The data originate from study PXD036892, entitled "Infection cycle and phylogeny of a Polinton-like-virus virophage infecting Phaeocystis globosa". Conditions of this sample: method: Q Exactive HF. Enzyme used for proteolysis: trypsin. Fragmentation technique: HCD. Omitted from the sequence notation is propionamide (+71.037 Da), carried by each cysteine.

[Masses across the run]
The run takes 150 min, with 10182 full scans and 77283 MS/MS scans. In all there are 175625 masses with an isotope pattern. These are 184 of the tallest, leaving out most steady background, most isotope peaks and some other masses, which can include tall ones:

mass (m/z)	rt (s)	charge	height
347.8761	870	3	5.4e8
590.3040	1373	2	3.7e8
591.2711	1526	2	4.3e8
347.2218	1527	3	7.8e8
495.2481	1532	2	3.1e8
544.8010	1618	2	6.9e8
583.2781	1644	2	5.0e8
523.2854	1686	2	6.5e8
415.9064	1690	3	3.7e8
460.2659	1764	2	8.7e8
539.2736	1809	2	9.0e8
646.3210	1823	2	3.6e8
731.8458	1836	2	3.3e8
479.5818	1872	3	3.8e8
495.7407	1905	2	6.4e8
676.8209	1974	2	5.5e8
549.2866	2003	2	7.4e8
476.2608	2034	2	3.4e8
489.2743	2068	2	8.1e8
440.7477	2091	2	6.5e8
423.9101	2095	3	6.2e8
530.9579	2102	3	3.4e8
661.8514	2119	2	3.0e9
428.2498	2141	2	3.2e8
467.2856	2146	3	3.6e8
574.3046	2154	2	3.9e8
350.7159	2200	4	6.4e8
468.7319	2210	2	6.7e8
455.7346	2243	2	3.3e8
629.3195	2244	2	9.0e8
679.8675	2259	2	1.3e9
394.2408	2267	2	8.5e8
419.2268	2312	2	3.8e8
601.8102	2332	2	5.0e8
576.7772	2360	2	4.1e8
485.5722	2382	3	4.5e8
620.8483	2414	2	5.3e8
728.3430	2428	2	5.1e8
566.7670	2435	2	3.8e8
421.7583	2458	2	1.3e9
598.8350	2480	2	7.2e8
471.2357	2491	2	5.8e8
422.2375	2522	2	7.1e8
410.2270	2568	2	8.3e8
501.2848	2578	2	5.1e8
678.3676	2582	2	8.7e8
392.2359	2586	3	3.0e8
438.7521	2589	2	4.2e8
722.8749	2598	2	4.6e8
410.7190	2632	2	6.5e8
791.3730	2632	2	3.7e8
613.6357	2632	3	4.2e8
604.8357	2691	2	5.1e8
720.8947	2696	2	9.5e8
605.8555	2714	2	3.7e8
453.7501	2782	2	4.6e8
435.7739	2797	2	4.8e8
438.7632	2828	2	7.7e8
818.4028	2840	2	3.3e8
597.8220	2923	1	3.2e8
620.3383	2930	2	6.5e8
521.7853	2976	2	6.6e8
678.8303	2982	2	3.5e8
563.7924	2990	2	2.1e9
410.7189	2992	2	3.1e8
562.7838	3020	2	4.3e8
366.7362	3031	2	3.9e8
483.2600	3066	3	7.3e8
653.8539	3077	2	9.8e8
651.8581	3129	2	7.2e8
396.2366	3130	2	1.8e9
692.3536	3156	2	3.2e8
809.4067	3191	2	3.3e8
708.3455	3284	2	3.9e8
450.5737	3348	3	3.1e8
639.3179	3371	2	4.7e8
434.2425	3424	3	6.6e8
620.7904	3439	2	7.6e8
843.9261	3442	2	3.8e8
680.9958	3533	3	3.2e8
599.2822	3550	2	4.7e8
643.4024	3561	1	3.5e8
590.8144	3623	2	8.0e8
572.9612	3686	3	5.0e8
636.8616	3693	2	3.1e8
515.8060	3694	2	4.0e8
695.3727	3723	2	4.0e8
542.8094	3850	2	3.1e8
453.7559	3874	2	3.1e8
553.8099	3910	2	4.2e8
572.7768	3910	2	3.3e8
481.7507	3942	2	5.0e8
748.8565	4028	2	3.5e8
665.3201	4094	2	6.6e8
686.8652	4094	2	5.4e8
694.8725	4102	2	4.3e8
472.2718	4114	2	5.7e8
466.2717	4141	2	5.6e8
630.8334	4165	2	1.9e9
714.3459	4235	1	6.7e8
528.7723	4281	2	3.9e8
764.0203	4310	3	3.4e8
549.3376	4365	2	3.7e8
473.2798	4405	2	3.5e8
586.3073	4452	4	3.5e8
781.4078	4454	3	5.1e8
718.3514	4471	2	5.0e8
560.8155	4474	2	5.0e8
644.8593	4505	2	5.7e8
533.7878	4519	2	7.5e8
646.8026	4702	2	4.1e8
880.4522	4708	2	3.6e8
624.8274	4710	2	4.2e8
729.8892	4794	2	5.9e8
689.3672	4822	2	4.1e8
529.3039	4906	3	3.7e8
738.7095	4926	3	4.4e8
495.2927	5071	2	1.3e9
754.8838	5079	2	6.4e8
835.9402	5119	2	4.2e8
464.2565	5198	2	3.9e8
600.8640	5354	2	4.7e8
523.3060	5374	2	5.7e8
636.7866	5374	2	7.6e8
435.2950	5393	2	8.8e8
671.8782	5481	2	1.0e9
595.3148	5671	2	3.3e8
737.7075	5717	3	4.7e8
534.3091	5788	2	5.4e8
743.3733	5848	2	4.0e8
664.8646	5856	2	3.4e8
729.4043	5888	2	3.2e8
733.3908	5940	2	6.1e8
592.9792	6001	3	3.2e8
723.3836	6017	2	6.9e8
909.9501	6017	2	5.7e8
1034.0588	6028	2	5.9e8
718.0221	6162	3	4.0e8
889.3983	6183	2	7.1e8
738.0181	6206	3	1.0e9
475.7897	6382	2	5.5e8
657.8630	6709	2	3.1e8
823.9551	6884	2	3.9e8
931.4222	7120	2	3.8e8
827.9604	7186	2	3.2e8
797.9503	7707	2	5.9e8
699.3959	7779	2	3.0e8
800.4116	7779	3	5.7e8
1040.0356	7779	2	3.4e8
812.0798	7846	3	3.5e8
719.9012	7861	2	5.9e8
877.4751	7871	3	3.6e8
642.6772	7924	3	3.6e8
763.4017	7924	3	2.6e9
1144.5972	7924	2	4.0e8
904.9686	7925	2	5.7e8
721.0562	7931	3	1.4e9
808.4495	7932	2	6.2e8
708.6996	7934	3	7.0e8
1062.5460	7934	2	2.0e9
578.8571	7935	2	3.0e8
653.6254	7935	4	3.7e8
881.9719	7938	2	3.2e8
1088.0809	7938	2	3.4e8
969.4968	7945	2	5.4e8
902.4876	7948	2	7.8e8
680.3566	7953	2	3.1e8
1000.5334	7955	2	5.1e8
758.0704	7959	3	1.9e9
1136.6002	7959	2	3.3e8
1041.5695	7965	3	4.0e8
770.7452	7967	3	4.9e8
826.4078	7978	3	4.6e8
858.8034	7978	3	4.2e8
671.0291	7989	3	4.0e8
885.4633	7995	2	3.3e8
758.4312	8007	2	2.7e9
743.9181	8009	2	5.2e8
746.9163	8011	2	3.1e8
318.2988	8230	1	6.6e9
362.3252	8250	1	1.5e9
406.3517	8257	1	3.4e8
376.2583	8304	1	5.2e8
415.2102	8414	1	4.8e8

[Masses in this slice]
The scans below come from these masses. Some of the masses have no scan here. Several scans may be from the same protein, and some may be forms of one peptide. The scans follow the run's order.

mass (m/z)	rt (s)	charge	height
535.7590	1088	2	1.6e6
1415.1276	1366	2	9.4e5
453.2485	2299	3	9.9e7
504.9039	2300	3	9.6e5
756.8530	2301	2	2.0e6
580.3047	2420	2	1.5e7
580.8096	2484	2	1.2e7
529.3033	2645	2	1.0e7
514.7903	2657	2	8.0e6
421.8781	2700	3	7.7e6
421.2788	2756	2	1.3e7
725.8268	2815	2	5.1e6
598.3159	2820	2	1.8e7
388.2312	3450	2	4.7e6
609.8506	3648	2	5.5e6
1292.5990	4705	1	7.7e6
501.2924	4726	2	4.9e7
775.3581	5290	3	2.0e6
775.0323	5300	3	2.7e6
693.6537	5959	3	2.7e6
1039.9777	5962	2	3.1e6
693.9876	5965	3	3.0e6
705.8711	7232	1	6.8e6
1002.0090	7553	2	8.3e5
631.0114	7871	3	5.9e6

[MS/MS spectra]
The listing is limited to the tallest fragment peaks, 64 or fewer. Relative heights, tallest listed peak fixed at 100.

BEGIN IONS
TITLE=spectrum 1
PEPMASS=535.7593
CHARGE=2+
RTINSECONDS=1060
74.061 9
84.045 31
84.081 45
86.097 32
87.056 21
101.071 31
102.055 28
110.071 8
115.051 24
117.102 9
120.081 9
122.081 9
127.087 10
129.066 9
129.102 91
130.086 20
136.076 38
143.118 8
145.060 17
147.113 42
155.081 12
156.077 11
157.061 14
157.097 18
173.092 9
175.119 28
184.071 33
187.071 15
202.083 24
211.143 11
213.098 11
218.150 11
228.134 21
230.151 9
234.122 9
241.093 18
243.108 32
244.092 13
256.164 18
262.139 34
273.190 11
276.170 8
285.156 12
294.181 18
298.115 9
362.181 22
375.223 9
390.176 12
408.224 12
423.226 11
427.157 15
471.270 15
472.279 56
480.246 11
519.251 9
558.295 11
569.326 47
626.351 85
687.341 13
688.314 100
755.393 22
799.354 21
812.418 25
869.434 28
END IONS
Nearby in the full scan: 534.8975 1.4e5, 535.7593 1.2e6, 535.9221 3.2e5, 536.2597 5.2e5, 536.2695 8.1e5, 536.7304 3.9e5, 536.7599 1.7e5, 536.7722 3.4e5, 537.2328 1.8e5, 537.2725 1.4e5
Top candidate: GGSGGEGPPLDK (99%)
What each peak is: 84.045 = imm(E-H2O); 84.081 = imm(K-NH3); 86.097 = imm(L/I); 87.056 = a2; 102.055 = imm(E); 115.051 = b2; 129.102 = y1-H2O; 130.086 = y1-NH3; 147.113 = y1; 184.071 = b3-H2O; 202.083 = b3; 241.093 = b4-H2O; 244.092 = internal-GGE; 262.139 = y2; 298.115 = b5-H2O; 375.223 = y3; 423.226 = internal-PPLD; 427.157 = b6-H2O; 472.279 = y4; 569.326 = y5; 626.351 = y6; 755.393 = y7; 812.418 = y8; 869.434 = y9

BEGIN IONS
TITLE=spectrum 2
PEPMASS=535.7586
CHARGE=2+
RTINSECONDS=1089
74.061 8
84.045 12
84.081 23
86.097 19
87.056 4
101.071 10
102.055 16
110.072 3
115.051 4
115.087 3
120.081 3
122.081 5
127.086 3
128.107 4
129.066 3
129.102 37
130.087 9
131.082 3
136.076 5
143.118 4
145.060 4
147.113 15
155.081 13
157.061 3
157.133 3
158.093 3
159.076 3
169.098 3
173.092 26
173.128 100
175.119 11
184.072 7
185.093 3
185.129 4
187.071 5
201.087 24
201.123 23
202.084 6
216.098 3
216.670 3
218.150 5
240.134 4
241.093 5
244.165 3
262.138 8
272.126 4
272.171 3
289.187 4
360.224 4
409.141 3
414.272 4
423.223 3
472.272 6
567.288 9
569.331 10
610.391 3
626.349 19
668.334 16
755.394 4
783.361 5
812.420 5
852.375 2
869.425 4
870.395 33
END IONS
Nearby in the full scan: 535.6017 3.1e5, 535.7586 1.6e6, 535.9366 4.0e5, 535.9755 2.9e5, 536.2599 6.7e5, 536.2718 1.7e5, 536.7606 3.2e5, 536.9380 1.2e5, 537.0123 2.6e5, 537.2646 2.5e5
The same precursor as scan 1 and at about the same time. Shared peaks include scan 1's y1, y2, y4, y5, y6, y7, y8 and y9.
Top candidate: GGSGGEGPPLDK (99%)
What each peak is: 84.045 = imm(E-H2O); 84.081 = imm(K-NH3); 86.097 = imm(L/I); 87.056 = a2; 102.055 = imm(E); 115.051 = b2; 129.102 = y1-H2O; 130.087 = y1-NH3; 147.113 = y1; 184.072 = b3-H2O; 202.084 = b3; 241.093 = b4-H2O; 262.138 = y2; 423.223 = internal-PPLD; 472.272 = y4; 569.331 = y5; 626.349 = y6; 755.394 = y7; 812.420 = y8; 869.425 = y9

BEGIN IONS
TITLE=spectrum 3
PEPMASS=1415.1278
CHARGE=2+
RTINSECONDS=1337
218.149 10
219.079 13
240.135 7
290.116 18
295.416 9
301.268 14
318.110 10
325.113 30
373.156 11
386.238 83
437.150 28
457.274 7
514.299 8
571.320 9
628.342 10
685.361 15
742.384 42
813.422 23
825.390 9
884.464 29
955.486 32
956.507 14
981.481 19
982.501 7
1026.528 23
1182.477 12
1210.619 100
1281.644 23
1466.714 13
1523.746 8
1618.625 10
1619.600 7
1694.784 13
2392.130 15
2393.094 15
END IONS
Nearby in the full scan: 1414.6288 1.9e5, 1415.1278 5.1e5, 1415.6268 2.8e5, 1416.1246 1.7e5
Top candidate: not identified

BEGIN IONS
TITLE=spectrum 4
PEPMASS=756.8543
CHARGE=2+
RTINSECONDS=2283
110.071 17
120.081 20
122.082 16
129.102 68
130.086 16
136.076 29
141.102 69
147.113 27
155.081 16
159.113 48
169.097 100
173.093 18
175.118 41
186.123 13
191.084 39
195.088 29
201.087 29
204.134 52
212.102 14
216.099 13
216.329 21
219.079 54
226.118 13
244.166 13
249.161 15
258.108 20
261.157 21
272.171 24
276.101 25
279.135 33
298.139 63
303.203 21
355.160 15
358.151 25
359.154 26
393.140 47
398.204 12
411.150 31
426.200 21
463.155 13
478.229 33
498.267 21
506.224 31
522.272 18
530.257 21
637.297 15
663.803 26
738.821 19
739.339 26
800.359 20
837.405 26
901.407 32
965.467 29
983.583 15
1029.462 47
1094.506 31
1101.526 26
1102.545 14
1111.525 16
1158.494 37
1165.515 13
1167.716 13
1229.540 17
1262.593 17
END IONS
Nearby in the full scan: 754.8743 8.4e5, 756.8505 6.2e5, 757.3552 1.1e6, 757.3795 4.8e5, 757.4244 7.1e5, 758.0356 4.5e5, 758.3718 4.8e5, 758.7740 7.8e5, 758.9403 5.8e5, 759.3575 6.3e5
Top candidate: SVPAEGATYDTVM(ox)R (99%)
What each peak is: 136.076 = imm(Y); 159.113 = a2; 169.097 = b2-H2O; 175.118 = y1; 258.108 = internal-AEG; 298.139 = internal-PAE; 355.160 = internal-PAEG; 359.154 = internal-EGAT; 426.200 = internal-PAEGA; 522.272 = y4; 637.297 = y5; 663.803 = y12 2+; 800.359 = y6; 837.405 = y7-CH4SO; 901.407 = y7; 965.467 = y9-CH4SO; 1029.462 = y9; 1094.506 = y10-CH4SO; 1229.540 = y11; 1262.593 = y12-CH4SO

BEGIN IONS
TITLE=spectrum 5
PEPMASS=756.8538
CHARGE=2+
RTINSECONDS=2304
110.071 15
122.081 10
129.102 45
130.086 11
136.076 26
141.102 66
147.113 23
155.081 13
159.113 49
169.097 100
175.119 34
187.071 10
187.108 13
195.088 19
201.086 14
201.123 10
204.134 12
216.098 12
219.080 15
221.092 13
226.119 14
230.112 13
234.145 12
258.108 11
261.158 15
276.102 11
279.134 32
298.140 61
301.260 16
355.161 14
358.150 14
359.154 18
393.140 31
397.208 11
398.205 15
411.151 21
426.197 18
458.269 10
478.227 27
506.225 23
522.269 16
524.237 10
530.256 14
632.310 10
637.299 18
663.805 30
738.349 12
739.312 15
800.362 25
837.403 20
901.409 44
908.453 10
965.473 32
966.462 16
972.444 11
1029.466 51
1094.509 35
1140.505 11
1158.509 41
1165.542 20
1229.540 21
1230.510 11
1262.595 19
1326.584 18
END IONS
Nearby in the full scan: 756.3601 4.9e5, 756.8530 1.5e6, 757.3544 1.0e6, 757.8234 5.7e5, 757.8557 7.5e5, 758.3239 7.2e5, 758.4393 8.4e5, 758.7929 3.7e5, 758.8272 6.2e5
The same precursor as scan 4 and at about the same time. The peaks in common include that scan's y1, y4, y5, y6, y7, y9, y11 and y12 2+.
Top candidate: SVPAEGATYDTVM(ox)R (99%)
What each peak is: 136.076 = imm(Y); 159.113 = a2; 169.097 = b2-H2O; 175.119 = y1; 187.108 = b2; 230.112 = internal-GAT; 258.108 = internal-AEG; 298.140 = internal-PAE; 355.161 = internal-PAEG; 359.154 = internal-EGAT; 397.208 = internal-VPAE; 426.197 = internal-PAEGA; 458.269 = y4-CH4SO; 506.225 = y9-H2O 2+; 522.269 = y4; 637.299 = y5; 663.805 = y12 2+; 800.362 = y6; 901.409 = y7; 908.453 = y8-CH4SO; 965.473 = y9-CH4SO; 972.444 = y8; 1029.466 = y9; 1094.509 = y10-CH4SO; 1140.505 = y10-H2O; 1158.509 = y10; 1165.542 = y11-CH4SO; 1229.540 = y11; 1262.595 = y12-CH4SO; 1326.584 = y12

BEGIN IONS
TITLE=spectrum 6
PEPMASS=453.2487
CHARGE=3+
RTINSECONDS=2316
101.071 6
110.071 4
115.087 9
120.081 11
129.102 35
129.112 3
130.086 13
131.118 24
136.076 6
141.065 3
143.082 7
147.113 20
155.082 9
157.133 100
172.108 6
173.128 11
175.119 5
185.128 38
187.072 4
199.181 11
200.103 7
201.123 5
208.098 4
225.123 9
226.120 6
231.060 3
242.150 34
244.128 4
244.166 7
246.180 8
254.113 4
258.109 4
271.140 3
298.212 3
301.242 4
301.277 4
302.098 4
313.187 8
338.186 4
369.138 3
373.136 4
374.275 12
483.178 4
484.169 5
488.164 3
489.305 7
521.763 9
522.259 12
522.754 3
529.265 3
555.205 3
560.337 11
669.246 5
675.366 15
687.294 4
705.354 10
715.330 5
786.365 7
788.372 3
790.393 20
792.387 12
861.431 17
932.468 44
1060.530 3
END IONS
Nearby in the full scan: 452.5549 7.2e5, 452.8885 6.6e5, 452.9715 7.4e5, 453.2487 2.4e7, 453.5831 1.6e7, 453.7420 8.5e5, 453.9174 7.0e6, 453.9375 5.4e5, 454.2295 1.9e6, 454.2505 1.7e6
Top candidate: ALIQAADDADKVK (99%)
What each peak is: 101.071 = imm(Q); 115.087 = internal-AA-CO; 129.102 = y1-H2O; 130.086 = y1-NH3; 143.082 = internal-AA; 147.113 = y1; 157.133 = a2; 172.108 = internal-QA-CO; 185.128 = b2; 187.072 = internal-AD; 200.103 = internal-QA; 231.060 = internal-DD; 242.150 = internal-IQ; 244.128 = internal-DK; 246.180 = y2; 258.109 = internal-AAD; 271.140 = internal-QAA; 298.212 = b3; 302.098 = internal-ADD; 313.187 = internal-IQA; 338.186 = y6 2+; 373.136 = internal-AADD; 374.275 = y3; 489.305 = y4; 521.763 = y10-H2O 2+; 560.337 = y5; 675.366 = y6; 790.393 = y7; 861.431 = y8; 932.468 = y9; 1060.530 = y10

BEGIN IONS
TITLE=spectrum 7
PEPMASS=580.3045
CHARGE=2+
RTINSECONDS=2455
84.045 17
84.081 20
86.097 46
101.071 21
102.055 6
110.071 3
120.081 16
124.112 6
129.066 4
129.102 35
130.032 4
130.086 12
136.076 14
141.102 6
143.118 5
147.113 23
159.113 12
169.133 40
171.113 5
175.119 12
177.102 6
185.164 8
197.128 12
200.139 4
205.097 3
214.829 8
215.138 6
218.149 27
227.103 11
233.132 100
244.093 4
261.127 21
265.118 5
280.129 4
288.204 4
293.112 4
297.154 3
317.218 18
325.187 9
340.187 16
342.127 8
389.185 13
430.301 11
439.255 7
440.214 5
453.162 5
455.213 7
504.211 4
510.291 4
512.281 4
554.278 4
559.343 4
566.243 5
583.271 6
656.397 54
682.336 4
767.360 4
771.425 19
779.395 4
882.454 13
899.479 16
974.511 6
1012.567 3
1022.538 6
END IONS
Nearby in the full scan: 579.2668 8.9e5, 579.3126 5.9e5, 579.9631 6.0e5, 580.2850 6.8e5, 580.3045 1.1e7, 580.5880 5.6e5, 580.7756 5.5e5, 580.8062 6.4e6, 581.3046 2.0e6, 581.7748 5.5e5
Top candidate: M(ox)LQDPEIVAK (99%)
What each peak is: 84.045 = imm(E-H2O); 84.081 = imm(K-NH3); 86.097 = imm(L/I); 101.071 = imm(Q); 102.055 = imm(E); 129.102 = y1-H2O; 130.086 = y1-NH3; 143.118 = internal-VA-CO; 147.113 = y1; 171.113 = internal-VA; 197.128 = b2-CH4SO; 200.139 = y2-H2O; 218.149 = y2; 227.103 = internal-PE; 233.132 = a2; 244.093 = internal-QD; 261.127 = b2; 317.218 = y3; 325.187 = b3-CH4SO; 340.187 = internal-PEI; 342.127 = internal-DPE; 389.185 = b3; 430.301 = y4; 439.255 = internal-PEIV; 440.214 = b4-CH4SO; 455.213 = internal-DPEI; 504.211 = b4; 510.291 = internal-PEIVA; 559.343 = y5; 656.397 = y6; 771.425 = y7; 779.395 = b7-CH4SO; 882.454 = y8-NH3; 899.479 = y8; 1012.567 = y9

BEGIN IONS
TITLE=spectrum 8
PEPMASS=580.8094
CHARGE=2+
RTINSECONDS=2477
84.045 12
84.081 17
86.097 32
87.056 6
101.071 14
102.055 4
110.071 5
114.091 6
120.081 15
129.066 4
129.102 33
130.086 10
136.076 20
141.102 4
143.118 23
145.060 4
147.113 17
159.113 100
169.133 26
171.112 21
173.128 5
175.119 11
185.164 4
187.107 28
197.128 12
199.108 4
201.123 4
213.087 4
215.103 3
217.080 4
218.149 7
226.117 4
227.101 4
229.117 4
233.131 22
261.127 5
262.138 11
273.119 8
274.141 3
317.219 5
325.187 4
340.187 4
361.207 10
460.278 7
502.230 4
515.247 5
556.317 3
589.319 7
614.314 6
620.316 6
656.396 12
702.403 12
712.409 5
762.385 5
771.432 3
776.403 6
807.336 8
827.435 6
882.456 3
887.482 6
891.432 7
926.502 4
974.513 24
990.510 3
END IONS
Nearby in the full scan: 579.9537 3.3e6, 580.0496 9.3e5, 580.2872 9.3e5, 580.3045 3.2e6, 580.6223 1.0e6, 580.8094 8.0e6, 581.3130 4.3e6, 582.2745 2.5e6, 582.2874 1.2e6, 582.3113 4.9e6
Top candidate: M(ox)LQDPEIVAK with an M+1 precursor (85%); else something else (15%)
What each peak is: 84.045 = imm(E-H2O); 84.081 = imm(K-NH3); 86.097 = imm(L/I); 101.071 = imm(Q); 102.055 = imm(E); 129.102 = y1-H2O; 130.086 = y1-NH3; 147.113 = y1; 197.128 = b2-CH4SO; 201.123 = y2-NH3; 218.149 = y2; 233.131 = a2; 261.127 = b2; 317.219 = y3; 325.187 = b3-CH4SO; 656.396 = y6; 771.432 = y7; 882.456 = y8-NH3

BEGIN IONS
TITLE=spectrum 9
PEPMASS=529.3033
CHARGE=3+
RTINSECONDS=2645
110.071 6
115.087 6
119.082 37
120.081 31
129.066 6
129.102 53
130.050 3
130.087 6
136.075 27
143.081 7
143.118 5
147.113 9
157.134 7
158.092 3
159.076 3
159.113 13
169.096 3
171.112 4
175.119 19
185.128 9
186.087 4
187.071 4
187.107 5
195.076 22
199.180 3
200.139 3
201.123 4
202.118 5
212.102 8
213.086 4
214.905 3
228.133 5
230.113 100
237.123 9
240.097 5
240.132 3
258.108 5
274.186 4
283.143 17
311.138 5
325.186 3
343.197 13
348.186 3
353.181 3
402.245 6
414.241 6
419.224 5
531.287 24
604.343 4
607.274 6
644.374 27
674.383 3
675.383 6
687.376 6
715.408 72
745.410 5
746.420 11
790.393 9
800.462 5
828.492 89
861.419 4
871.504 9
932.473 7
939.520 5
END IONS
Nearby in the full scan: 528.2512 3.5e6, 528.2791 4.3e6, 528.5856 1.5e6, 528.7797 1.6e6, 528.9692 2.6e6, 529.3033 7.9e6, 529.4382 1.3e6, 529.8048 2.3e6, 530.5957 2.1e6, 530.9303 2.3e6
Top candidate: VKALIQAADDADKVK with an M+1 precursor (55%); else something else (45%)
What each peak is: 129.102 = y1-H2O; 130.087 = y1-NH3; 147.113 = y1; 790.393 = y7; 861.419 = y8; 932.473 = y9

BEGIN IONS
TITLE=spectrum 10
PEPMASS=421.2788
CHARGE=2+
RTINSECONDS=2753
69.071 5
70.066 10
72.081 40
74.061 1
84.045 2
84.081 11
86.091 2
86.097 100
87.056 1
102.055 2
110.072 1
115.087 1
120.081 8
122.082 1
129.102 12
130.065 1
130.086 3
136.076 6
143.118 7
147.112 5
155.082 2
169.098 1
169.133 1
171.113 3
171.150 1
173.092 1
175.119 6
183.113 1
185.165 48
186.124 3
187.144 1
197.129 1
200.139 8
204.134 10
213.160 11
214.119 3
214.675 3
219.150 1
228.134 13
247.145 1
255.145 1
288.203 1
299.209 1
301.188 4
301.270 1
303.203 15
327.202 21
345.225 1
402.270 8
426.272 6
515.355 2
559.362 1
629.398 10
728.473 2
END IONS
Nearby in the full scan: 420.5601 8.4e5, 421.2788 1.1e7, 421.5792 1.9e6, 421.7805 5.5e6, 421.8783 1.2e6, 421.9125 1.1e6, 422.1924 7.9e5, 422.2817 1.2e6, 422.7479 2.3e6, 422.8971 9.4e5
Top candidate: IVNIVVGK (99%)
What each peak is: 72.081 = imm(V); 84.081 = imm(K-NH3); 86.097 = imm(L/I); 87.056 = imm(N); 129.102 = y1-H2O; 130.086 = y1-NH3; 147.112 = y1; 185.165 = a2; 186.124 = y2-H2O; 200.139 = internal-NI-CO; 204.134 = y2; 213.160 = b2; 214.119 = internal-VN; 228.134 = internal-NI; 299.209 = a3; 303.203 = y3; 327.202 = b3; 402.270 = y4; 426.272 = internal-VNIV; 515.355 = y5; 629.398 = y6; 728.473 = y7

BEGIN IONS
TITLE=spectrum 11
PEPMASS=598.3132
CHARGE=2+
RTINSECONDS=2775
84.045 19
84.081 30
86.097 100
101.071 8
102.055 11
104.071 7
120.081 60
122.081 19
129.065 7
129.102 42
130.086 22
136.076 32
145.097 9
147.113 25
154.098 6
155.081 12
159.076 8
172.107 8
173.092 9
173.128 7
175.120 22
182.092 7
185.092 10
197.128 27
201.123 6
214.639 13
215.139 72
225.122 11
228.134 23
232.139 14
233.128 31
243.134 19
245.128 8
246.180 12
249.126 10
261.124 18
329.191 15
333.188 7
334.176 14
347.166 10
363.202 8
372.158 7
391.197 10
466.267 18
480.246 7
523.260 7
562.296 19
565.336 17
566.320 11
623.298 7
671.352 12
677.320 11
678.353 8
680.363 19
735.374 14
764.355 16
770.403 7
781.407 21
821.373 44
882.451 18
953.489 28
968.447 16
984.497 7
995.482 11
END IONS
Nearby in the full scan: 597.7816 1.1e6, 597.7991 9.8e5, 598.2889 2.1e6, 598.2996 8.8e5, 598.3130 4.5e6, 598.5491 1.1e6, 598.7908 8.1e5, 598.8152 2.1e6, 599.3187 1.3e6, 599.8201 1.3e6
Top candidate: ELATTDVGYVK (99%)
What each peak is: 84.045 = imm(E-H2O); 84.081 = imm(K-NH3); 86.097 = imm(L/I); 102.055 = a1; 129.102 = y1-H2O; 130.086 = y1-NH3; 136.076 = imm(Y); 147.113 = y1; 215.139 = a2; 225.122 = b2-H2O; 243.134 = b2; 246.180 = y2; 466.267 = y4; 565.336 = y5; 680.363 = y6; 781.407 = y7; 882.451 = y8; 953.489 = y9

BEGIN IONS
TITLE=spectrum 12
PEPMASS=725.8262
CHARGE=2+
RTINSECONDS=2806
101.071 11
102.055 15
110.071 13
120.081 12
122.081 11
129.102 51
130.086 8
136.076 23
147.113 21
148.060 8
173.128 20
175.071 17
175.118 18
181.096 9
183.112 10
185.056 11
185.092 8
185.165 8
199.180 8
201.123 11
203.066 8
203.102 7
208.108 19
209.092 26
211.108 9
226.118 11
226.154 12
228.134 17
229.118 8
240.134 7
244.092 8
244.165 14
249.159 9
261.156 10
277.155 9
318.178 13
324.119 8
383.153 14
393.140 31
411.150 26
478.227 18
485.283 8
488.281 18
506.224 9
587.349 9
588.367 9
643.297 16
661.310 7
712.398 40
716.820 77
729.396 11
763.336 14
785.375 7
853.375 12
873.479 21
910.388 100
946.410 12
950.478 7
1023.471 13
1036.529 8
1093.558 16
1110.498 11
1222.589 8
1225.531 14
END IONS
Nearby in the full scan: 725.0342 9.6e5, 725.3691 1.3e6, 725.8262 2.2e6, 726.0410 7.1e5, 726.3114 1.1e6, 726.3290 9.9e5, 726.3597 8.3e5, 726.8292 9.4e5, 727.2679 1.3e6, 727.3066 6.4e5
Top candidate: QPDSIGGTRFEDE (99%)
What each peak is: 101.071 = a1; 102.055 = imm(E); 120.081 = imm(F); 148.060 = y1; 208.108 = b2-H2O; 209.092 = b2-NH3; 226.118 = b2; 228.134 = internal-IGG; 324.119 = b3-NH3; 411.150 = b4-NH3; 643.297 = b12-H2O 2+; 716.820 = precursor-H2O 2+; 853.375 = y7; 910.388 = y8; 1023.471 = y9; 1110.498 = y10; 1225.531 = y11

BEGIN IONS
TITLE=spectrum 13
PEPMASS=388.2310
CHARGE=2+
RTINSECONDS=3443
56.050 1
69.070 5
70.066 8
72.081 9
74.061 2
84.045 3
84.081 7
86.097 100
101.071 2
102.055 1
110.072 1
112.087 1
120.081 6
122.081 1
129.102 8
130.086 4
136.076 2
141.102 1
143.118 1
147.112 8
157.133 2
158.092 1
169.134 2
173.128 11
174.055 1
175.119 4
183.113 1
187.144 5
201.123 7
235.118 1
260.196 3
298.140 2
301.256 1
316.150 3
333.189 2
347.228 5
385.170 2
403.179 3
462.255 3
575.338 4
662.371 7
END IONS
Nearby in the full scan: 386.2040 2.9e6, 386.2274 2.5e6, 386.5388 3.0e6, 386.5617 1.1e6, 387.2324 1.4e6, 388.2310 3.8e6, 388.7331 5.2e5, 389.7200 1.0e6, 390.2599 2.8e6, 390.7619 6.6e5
Top candidate: LSDSLIK (90%)
What each peak is: 84.081 = imm(K-NH3); 86.097 = imm(L/I); 129.102 = y1-H2O; 130.086 = y1-NH3; 147.112 = y1; 173.128 = a2; 183.113 = b2-H2O; 201.123 = b2; 260.196 = y2; 298.140 = b3-H2O; 316.150 = b3; 385.170 = b4-H2O; 403.179 = b4; 575.338 = y5; 662.371 = y6

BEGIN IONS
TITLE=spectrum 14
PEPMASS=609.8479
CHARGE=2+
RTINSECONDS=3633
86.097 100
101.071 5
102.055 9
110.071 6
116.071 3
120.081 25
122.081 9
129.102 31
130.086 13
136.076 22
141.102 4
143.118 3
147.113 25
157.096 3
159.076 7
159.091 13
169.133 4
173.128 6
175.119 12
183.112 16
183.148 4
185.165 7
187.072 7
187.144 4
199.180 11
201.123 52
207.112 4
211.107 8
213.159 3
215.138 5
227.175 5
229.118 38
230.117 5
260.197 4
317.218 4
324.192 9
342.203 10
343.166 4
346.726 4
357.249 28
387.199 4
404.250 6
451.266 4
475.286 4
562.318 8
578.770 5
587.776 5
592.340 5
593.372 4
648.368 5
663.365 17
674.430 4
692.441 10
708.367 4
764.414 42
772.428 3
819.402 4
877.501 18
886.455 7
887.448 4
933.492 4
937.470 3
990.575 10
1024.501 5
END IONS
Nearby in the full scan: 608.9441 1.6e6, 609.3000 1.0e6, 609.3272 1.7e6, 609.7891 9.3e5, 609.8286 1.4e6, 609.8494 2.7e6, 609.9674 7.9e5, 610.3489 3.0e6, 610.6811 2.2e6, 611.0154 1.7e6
Top candidate: EVLLTTSASGLK (99%)
What each peak is: 86.097 = imm(L/I); 102.055 = a1; 129.102 = y1-H2O; 130.086 = y1-NH3; 147.113 = y1; 159.076 = internal-SA; 185.165 = internal-VL-CO; 187.144 = internal-LT-CO; 199.180 = internal-LL-CO; 201.123 = a2; 211.107 = b2-H2O; 213.159 = internal-VL; 215.138 = internal-LT; 227.175 = internal-LL; 229.118 = b2; 260.197 = y2; 317.218 = y3; 324.192 = b3-H2O; 342.203 = b3; 404.250 = y4; 475.286 = y5; 562.318 = y6; 663.365 = y7; 764.414 = y8; 877.501 = y9; 990.575 = y10

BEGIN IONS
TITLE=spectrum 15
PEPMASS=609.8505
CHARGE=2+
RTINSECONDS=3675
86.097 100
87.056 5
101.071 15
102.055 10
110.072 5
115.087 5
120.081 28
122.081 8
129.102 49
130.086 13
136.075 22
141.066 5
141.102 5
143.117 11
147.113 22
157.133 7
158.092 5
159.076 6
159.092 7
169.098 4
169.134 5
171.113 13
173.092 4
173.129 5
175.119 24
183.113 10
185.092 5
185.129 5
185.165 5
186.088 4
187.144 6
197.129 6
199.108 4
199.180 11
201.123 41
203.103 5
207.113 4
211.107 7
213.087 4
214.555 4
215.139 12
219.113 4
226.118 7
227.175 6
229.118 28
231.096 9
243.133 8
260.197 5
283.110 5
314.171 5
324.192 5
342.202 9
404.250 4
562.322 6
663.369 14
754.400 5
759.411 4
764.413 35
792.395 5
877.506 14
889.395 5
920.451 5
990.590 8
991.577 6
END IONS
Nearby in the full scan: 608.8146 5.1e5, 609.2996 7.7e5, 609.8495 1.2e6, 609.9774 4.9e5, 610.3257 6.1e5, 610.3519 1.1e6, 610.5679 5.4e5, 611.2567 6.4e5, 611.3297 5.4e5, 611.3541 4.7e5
Same precursor as scan 14. Shared peaks include that scan's y1, y2, y4, y6, y7, y8, y9 and y10.
Top candidate: EVLLTTSASGLK (99%)
What each peak is: 86.097 = imm(L/I); 102.055 = a1; 129.102 = y1-H2O; 130.086 = y1-NH3; 141.066 = internal-SA-H2O; 143.117 = internal-GL-CO; 147.113 = y1; 159.076 = internal-SA; 171.113 = internal-GL; 185.092 = internal-TT-H2O; 187.144 = internal-LT-CO; 197.129 = internal-LT-H2O; 199.180 = internal-LL-CO; 201.123 = a2; 203.103 = internal-TT; 211.107 = b2-H2O; 215.139 = internal-LT; 227.175 = internal-LL; 229.118 = b2; 260.197 = y2; 324.192 = b3-H2O; 342.202 = b3; 404.250 = y4; 562.322 = y6; 663.369 = y7; 764.413 = y8; 877.506 = y9; 990.590 = y10

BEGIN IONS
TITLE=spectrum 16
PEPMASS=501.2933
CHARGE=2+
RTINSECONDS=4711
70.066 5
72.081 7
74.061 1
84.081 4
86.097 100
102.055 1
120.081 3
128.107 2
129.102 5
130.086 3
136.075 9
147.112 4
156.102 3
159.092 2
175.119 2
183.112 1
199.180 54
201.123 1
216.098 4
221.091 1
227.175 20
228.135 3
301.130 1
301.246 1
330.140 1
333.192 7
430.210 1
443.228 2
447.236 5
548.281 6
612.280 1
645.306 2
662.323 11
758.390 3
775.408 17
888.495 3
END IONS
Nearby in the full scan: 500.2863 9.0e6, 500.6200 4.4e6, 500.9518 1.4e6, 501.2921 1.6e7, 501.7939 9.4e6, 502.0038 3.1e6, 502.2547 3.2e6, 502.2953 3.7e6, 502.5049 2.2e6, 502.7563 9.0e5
Top candidate: LLLNTNWK (99%)
What each peak is: 74.061 = imm(T); 84.081 = imm(K-NH3); 86.097 = imm(L/I); 129.102 = y1-H2O; 130.086 = y1-NH3; 147.112 = y1; 159.092 = imm(W); 199.180 = a2; 216.098 = internal-NT; 227.175 = b2; 228.135 = internal-LN; 301.130 = internal-NW; 330.140 = internal-NTN; 333.192 = y2; 430.210 = y3-NH3; 443.228 = internal-LNTN; 447.236 = y3; 548.281 = y4; 662.323 = y5; 758.390 = y6-NH3; 775.408 = y6; 888.495 = y7

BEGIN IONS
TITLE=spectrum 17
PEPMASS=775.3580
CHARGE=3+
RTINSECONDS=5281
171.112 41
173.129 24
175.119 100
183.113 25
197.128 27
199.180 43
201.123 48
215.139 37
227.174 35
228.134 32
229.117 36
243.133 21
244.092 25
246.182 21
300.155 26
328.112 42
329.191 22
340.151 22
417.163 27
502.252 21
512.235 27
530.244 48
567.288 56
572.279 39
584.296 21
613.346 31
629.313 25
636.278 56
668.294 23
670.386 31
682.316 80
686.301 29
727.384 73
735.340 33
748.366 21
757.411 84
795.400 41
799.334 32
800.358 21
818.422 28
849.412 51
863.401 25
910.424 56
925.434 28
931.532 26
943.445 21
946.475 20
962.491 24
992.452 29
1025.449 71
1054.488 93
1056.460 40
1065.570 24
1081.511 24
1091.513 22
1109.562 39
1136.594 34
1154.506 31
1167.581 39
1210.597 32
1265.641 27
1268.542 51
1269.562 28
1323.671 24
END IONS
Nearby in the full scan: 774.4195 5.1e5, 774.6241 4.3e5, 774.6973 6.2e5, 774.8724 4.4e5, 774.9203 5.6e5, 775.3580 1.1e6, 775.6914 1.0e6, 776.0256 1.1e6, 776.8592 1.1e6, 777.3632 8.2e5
Top candidate: SRGNVVNPDDIVEQYGADAM(ox)R with an M+2 precursor (50%); else SRGNVVNPDDIVEQ(deam)YGADAM(ox)R with an M+1 precursor (35%); else something else (15%)
What each peak is (first sequence): 175.119 = y1; 244.092 = internal-GAD; 328.112 = internal-PDD; 572.279 = y6-CH4SO; 584.296 = b11 2+; 613.346 = b6; 636.278 = y6; 727.384 = b7; 735.340 = y7-CH4SO; 799.334 = y7; 863.401 = b16-H2O 2+; 992.452 = b19-NH3 2+; 1054.488 = b10; 1056.460 = y9; 1091.513 = y10-CH4SO; 1167.581 = b11

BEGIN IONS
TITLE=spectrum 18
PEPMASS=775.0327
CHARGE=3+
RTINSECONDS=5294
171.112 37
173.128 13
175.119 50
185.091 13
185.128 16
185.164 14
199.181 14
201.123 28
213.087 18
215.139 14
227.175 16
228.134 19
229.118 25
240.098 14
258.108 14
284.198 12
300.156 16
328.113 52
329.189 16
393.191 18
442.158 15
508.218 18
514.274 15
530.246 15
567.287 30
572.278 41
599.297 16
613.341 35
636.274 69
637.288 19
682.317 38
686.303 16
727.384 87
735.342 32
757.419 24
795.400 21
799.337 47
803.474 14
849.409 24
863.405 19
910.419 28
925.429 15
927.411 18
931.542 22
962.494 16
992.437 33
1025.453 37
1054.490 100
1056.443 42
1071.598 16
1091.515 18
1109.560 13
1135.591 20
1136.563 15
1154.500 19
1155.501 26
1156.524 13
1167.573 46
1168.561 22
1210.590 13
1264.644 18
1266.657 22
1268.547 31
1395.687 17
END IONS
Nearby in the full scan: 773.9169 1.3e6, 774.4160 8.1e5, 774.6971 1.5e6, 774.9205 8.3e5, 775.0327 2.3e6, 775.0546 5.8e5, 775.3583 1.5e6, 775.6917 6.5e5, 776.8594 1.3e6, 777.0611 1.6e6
Top candidate: SRGNVVNPDDIVEQYGADAM(ox)R with an M+1 precursor (99%)
What each peak is: 175.119 = y1; 185.091 = internal-PD-CO; 201.123 = internal-DI-CO; 213.087 = internal-PD; 229.118 = internal-DI; 240.098 = internal-EQ-H2O; 258.108 = internal-EQ; 328.113 = internal-PDD; 393.191 = y3; 442.158 = internal-NPDD; 508.218 = y4; 514.274 = b5; 572.278 = y6-CH4SO; 613.341 = b6; 636.274 = y6; 727.384 = b7; 735.342 = y7-CH4SO; 799.337 = y7; 863.405 = b16-H2O 2+; 992.437 = y9-CH4SO; 1054.490 = b10; 1056.443 = y9; 1091.515 = y10-CH4SO; 1155.501 = y10; 1167.573 = b11; 1395.687 = b13

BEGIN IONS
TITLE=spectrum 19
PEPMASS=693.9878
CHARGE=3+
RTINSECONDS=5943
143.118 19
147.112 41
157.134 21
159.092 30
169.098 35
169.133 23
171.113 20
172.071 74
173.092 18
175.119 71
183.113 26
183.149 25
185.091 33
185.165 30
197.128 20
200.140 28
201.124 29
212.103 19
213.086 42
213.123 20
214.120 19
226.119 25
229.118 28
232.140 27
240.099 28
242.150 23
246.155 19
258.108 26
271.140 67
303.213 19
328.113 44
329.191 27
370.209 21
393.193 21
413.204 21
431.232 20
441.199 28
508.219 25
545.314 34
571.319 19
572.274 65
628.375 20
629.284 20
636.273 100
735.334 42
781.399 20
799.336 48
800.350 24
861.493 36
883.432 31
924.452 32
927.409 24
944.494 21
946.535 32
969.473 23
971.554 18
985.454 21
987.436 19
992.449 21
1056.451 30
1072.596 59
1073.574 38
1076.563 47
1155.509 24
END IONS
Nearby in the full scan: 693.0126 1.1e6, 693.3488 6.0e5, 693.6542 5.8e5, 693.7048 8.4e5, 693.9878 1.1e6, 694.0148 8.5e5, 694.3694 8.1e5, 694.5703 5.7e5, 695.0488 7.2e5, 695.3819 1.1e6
Top candidate: GNVVNPDDIVEQYGADAM(ox)R with an M+1 precursor (99%)
What each peak is: 172.071 = b2; 175.119 = y1; 258.108 = internal-ADA; 271.140 = b3; 328.113 = internal-PDD; 329.191 = y3-CH4SO; 370.209 = b4; 393.193 = y3; 441.199 = internal-PDDI; 508.219 = y4; 636.273 = y6; 799.336 = y7; 924.452 = b9; 927.409 = y8; 992.449 = y9-CH4SO; 1056.451 = y9; 1155.509 = y10

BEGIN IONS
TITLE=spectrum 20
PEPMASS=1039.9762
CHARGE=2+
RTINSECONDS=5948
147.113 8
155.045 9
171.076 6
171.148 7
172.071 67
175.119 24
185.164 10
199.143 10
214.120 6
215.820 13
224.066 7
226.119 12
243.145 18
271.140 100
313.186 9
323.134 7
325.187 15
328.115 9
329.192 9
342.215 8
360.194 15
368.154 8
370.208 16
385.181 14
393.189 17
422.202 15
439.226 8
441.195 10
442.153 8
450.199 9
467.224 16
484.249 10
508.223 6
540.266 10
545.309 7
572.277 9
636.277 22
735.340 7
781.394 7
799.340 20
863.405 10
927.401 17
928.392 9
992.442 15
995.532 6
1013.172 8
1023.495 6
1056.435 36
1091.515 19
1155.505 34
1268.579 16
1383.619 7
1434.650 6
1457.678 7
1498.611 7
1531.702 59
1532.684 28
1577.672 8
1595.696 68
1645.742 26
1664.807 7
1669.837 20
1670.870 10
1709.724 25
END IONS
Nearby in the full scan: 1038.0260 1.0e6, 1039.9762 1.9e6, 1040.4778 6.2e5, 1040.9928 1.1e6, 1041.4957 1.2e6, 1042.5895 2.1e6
Top candidate: GNVVNPDDIVEQYGADAM(ox)R (99%)
What each peak is: 155.045 = b2-NH3; 171.148 = internal-VV-CO; 172.071 = b2; 175.119 = y1; 199.143 = internal-VV; 214.120 = internal-NV; 243.145 = a3; 271.140 = b3; 313.186 = internal-NVV; 328.115 = internal-PDD; 329.192 = y3-CH4SO; 342.215 = a4; 370.208 = b4; 393.189 = y3; 441.195 = internal-PDDI; 442.153 = internal-NPDD; 467.224 = b5-NH3; 484.249 = b5; 508.223 = y4; 540.266 = internal-PDDIV; 572.277 = y6-CH4SO; 636.277 = y6; 735.340 = y7-CH4SO; 799.340 = y7; 927.401 = y8; 992.442 = y9-CH4SO; 1023.495 = b10; 1056.435 = y9; 1091.515 = y10-CH4SO; 1155.505 = y10; 1268.579 = y11; 1383.619 = y12; 1434.650 = y13-CH4SO; 1531.702 = y14-CH4SO; 1577.672 = y14-H2O; 1595.696 = y14; 1645.742 = y15-CH4SO; 1709.724 = y15

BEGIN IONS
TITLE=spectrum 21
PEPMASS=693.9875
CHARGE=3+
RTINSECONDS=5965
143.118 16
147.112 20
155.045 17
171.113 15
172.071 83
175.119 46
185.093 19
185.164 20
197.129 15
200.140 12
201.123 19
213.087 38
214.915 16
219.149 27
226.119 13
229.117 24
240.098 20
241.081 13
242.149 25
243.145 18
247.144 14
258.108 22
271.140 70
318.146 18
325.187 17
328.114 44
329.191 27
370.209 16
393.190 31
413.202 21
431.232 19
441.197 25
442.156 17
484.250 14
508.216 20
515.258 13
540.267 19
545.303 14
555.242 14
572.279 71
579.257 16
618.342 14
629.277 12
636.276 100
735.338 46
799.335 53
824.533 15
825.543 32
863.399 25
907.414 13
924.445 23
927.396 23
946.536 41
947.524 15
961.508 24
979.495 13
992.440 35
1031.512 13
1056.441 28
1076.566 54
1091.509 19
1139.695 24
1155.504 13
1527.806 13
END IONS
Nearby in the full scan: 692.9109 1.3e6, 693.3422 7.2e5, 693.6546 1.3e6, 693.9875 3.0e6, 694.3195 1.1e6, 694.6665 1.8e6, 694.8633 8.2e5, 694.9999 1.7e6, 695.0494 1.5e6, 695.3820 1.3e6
Top candidate: GNVVNPDDIVEQYGADAM(ox)R with an M+1 precursor (99%)
What each peak is: 155.045 = b2-NH3; 172.071 = b2; 175.119 = y1; 243.145 = a3; 258.108 = internal-ADA; 271.140 = b3; 328.114 = internal-PDD; 329.191 = y3-CH4SO; 370.209 = b4; 393.190 = y3; 441.197 = internal-PDDI; 442.156 = internal-NPDD; 484.250 = b5; 508.216 = y4; 515.258 = y5-CH4SO; 540.267 = internal-PDDIV; 572.279 = y6-CH4SO; 579.257 = y5; 636.276 = y6; 735.338 = y7-CH4SO; 799.335 = y7; 863.399 = y8-CH4SO; 907.414 = b9-NH3; 924.445 = b9; 927.396 = y8; 992.440 = y9-CH4SO; 1056.441 = y9; 1091.509 = y10-CH4SO; 1155.504 = y10

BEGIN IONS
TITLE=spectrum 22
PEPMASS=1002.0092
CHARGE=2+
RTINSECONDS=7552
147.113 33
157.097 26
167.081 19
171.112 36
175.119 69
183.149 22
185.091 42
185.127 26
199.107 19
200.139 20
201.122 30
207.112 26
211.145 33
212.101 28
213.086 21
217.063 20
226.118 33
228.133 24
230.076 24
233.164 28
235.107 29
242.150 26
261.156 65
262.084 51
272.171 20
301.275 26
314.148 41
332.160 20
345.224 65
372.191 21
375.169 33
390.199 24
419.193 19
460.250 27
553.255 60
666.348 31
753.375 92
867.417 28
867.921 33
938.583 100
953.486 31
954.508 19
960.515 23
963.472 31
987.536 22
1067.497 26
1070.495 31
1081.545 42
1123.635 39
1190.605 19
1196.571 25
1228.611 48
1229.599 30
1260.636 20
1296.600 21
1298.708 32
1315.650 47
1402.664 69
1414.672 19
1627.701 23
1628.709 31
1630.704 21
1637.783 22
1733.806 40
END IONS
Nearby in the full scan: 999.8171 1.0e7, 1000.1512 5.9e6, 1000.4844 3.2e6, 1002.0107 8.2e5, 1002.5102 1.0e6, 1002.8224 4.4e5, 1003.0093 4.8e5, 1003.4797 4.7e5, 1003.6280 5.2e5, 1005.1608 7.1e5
Top candidate: LGVPSFSSFQTVSLYENK (99%)
What each peak is: 147.113 = y1; 171.112 = b2; 261.156 = y2; 314.148 = internal-PSF-H2O; 332.160 = internal-PSF; 372.191 = y3-H2O; 390.199 = y3; 419.193 = internal-PSFS; 553.255 = y4; 666.348 = y5; 753.375 = y6; 867.417 = y15 2+; 867.921 = y15 2+ isotope; 953.486 = y8; 1081.545 = y9; 1228.611 = y10; 1315.650 = y11; 1402.664 = y12; 1733.806 = y15

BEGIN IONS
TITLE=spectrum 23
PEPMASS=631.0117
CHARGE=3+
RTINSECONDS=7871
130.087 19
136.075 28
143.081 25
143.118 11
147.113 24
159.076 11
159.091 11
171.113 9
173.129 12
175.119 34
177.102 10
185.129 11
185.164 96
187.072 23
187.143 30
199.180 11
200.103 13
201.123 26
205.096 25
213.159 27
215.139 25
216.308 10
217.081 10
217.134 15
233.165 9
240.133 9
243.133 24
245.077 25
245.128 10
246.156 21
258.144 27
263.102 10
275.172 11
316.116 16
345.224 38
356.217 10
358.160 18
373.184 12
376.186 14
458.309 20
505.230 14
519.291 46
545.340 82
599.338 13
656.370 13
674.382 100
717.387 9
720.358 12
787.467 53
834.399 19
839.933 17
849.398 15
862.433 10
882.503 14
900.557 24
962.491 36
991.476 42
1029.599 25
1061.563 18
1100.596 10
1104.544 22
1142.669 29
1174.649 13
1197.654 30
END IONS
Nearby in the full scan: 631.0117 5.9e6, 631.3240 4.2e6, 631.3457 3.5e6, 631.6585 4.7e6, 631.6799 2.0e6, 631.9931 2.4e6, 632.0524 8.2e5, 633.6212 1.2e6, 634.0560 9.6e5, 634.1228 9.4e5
Top candidate: none found

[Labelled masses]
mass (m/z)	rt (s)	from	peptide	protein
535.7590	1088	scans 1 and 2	GGSGGEGPPLDK	Uncharacterized protein (A0A7S0F565)
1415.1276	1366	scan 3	unknown	-
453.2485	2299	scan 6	ALIQAADDADKVK	Uncharacterized protein (A0A7S0F565)
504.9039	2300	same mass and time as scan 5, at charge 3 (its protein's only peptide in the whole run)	SVPAEGATYDTVM(ox)R	NAD(P)-binding domain-containing protein (A0A7S0EJG8) (rests on one peptide)
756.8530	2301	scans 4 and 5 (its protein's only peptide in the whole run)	SVPAEGATYDTVM(ox)R	NAD(P)-binding domain-containing protein (A0A7S0EJG8) (rests on one peptide)
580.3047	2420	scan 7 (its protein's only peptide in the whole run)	M(ox)LQDPEIVAK	STI1 domain-containing protein (A0A7S0EMB0) (rests on one peptide)
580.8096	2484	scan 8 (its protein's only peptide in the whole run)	M(ox)LQDPEIVAK with an M+1 precursor	STI1 domain-containing protein (A0A7S0EMB0) (rests on one peptide)
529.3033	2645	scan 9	VKALIQAADDADKVK with an M+1 precursor (uncertain)	Uncharacterized protein (A0A7S0F565), if the peptide is right
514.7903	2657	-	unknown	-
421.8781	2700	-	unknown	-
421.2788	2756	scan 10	IVNIVVGK	leucine--tRNA ligase (A0A7S0HCV3)
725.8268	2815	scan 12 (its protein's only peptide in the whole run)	QPDSIGGTRFEDE	Uncharacterized protein (A0A7S0I590) (rests on one peptide)
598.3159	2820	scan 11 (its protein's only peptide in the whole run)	ELATTDVGYVK	leucine--tRNA ligase (A0A7S0HDB7) (rests on one peptide)
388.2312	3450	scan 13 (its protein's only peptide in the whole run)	LSDSLIK	Uncharacterized protein (A0A7S0NGL6) (rests on one peptide)
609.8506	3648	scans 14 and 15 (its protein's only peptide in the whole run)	EVLLTTSASGLK	peptidylprolyl isomerase (A0A7S0NEN6) (rests on one peptide)
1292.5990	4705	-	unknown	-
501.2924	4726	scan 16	LLLNTNWK	Uncharacterized protein (A0A7S0F565)
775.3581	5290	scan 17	SRGNVVNPDDIVEQYGADAM(ox)R with an M+2 precursor (uncertain)	leucine--tRNA ligase (A0A7S0HCV3)
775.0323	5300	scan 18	SRGNVVNPDDIVEQYGADAM(ox)R with an M+1 precursor	leucine--tRNA ligase (A0A7S0HCV3)
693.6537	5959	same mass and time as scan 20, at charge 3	GNVVNPDDIVEQYGADAM(ox)R	leucine--tRNA ligase (A0A7S0HCV3)
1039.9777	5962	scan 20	GNVVNPDDIVEQYGADAM(ox)R	leucine--tRNA ligase (A0A7S0HCV3)
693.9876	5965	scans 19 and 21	GNVVNPDDIVEQYGADAM(ox)R with an M+1 precursor	leucine--tRNA ligase (A0A7S0HCV3)
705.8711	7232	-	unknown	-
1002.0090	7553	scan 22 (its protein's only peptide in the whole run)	LGVPSFSSFQTVSLYENK	Calponin-homology (CH) domain-containing protein (A0A7S0EBS0) (rests on one peptide)
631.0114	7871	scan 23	unknown	-

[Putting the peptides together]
- Scans 1, 2, 6 and 16: 3 peptides of Uncharacterized protein (PANT1444_LOCUS16418, A0A7S0F565, Phaeocystis antarctica). These scans cover residues 49-60, 68-80 and 91-98 of its 161 residues. Scan 9 may belong here too.
- Scans 10, 17, 18, 19, 20 and 21: 3 peptides of leucine--tRNA ligase (PANT1444_LOCUS3887, A0A7S0HCV3, Phaeocystis antarctica). These scans cover residues 91-111 and 312-319 of its 319 residues.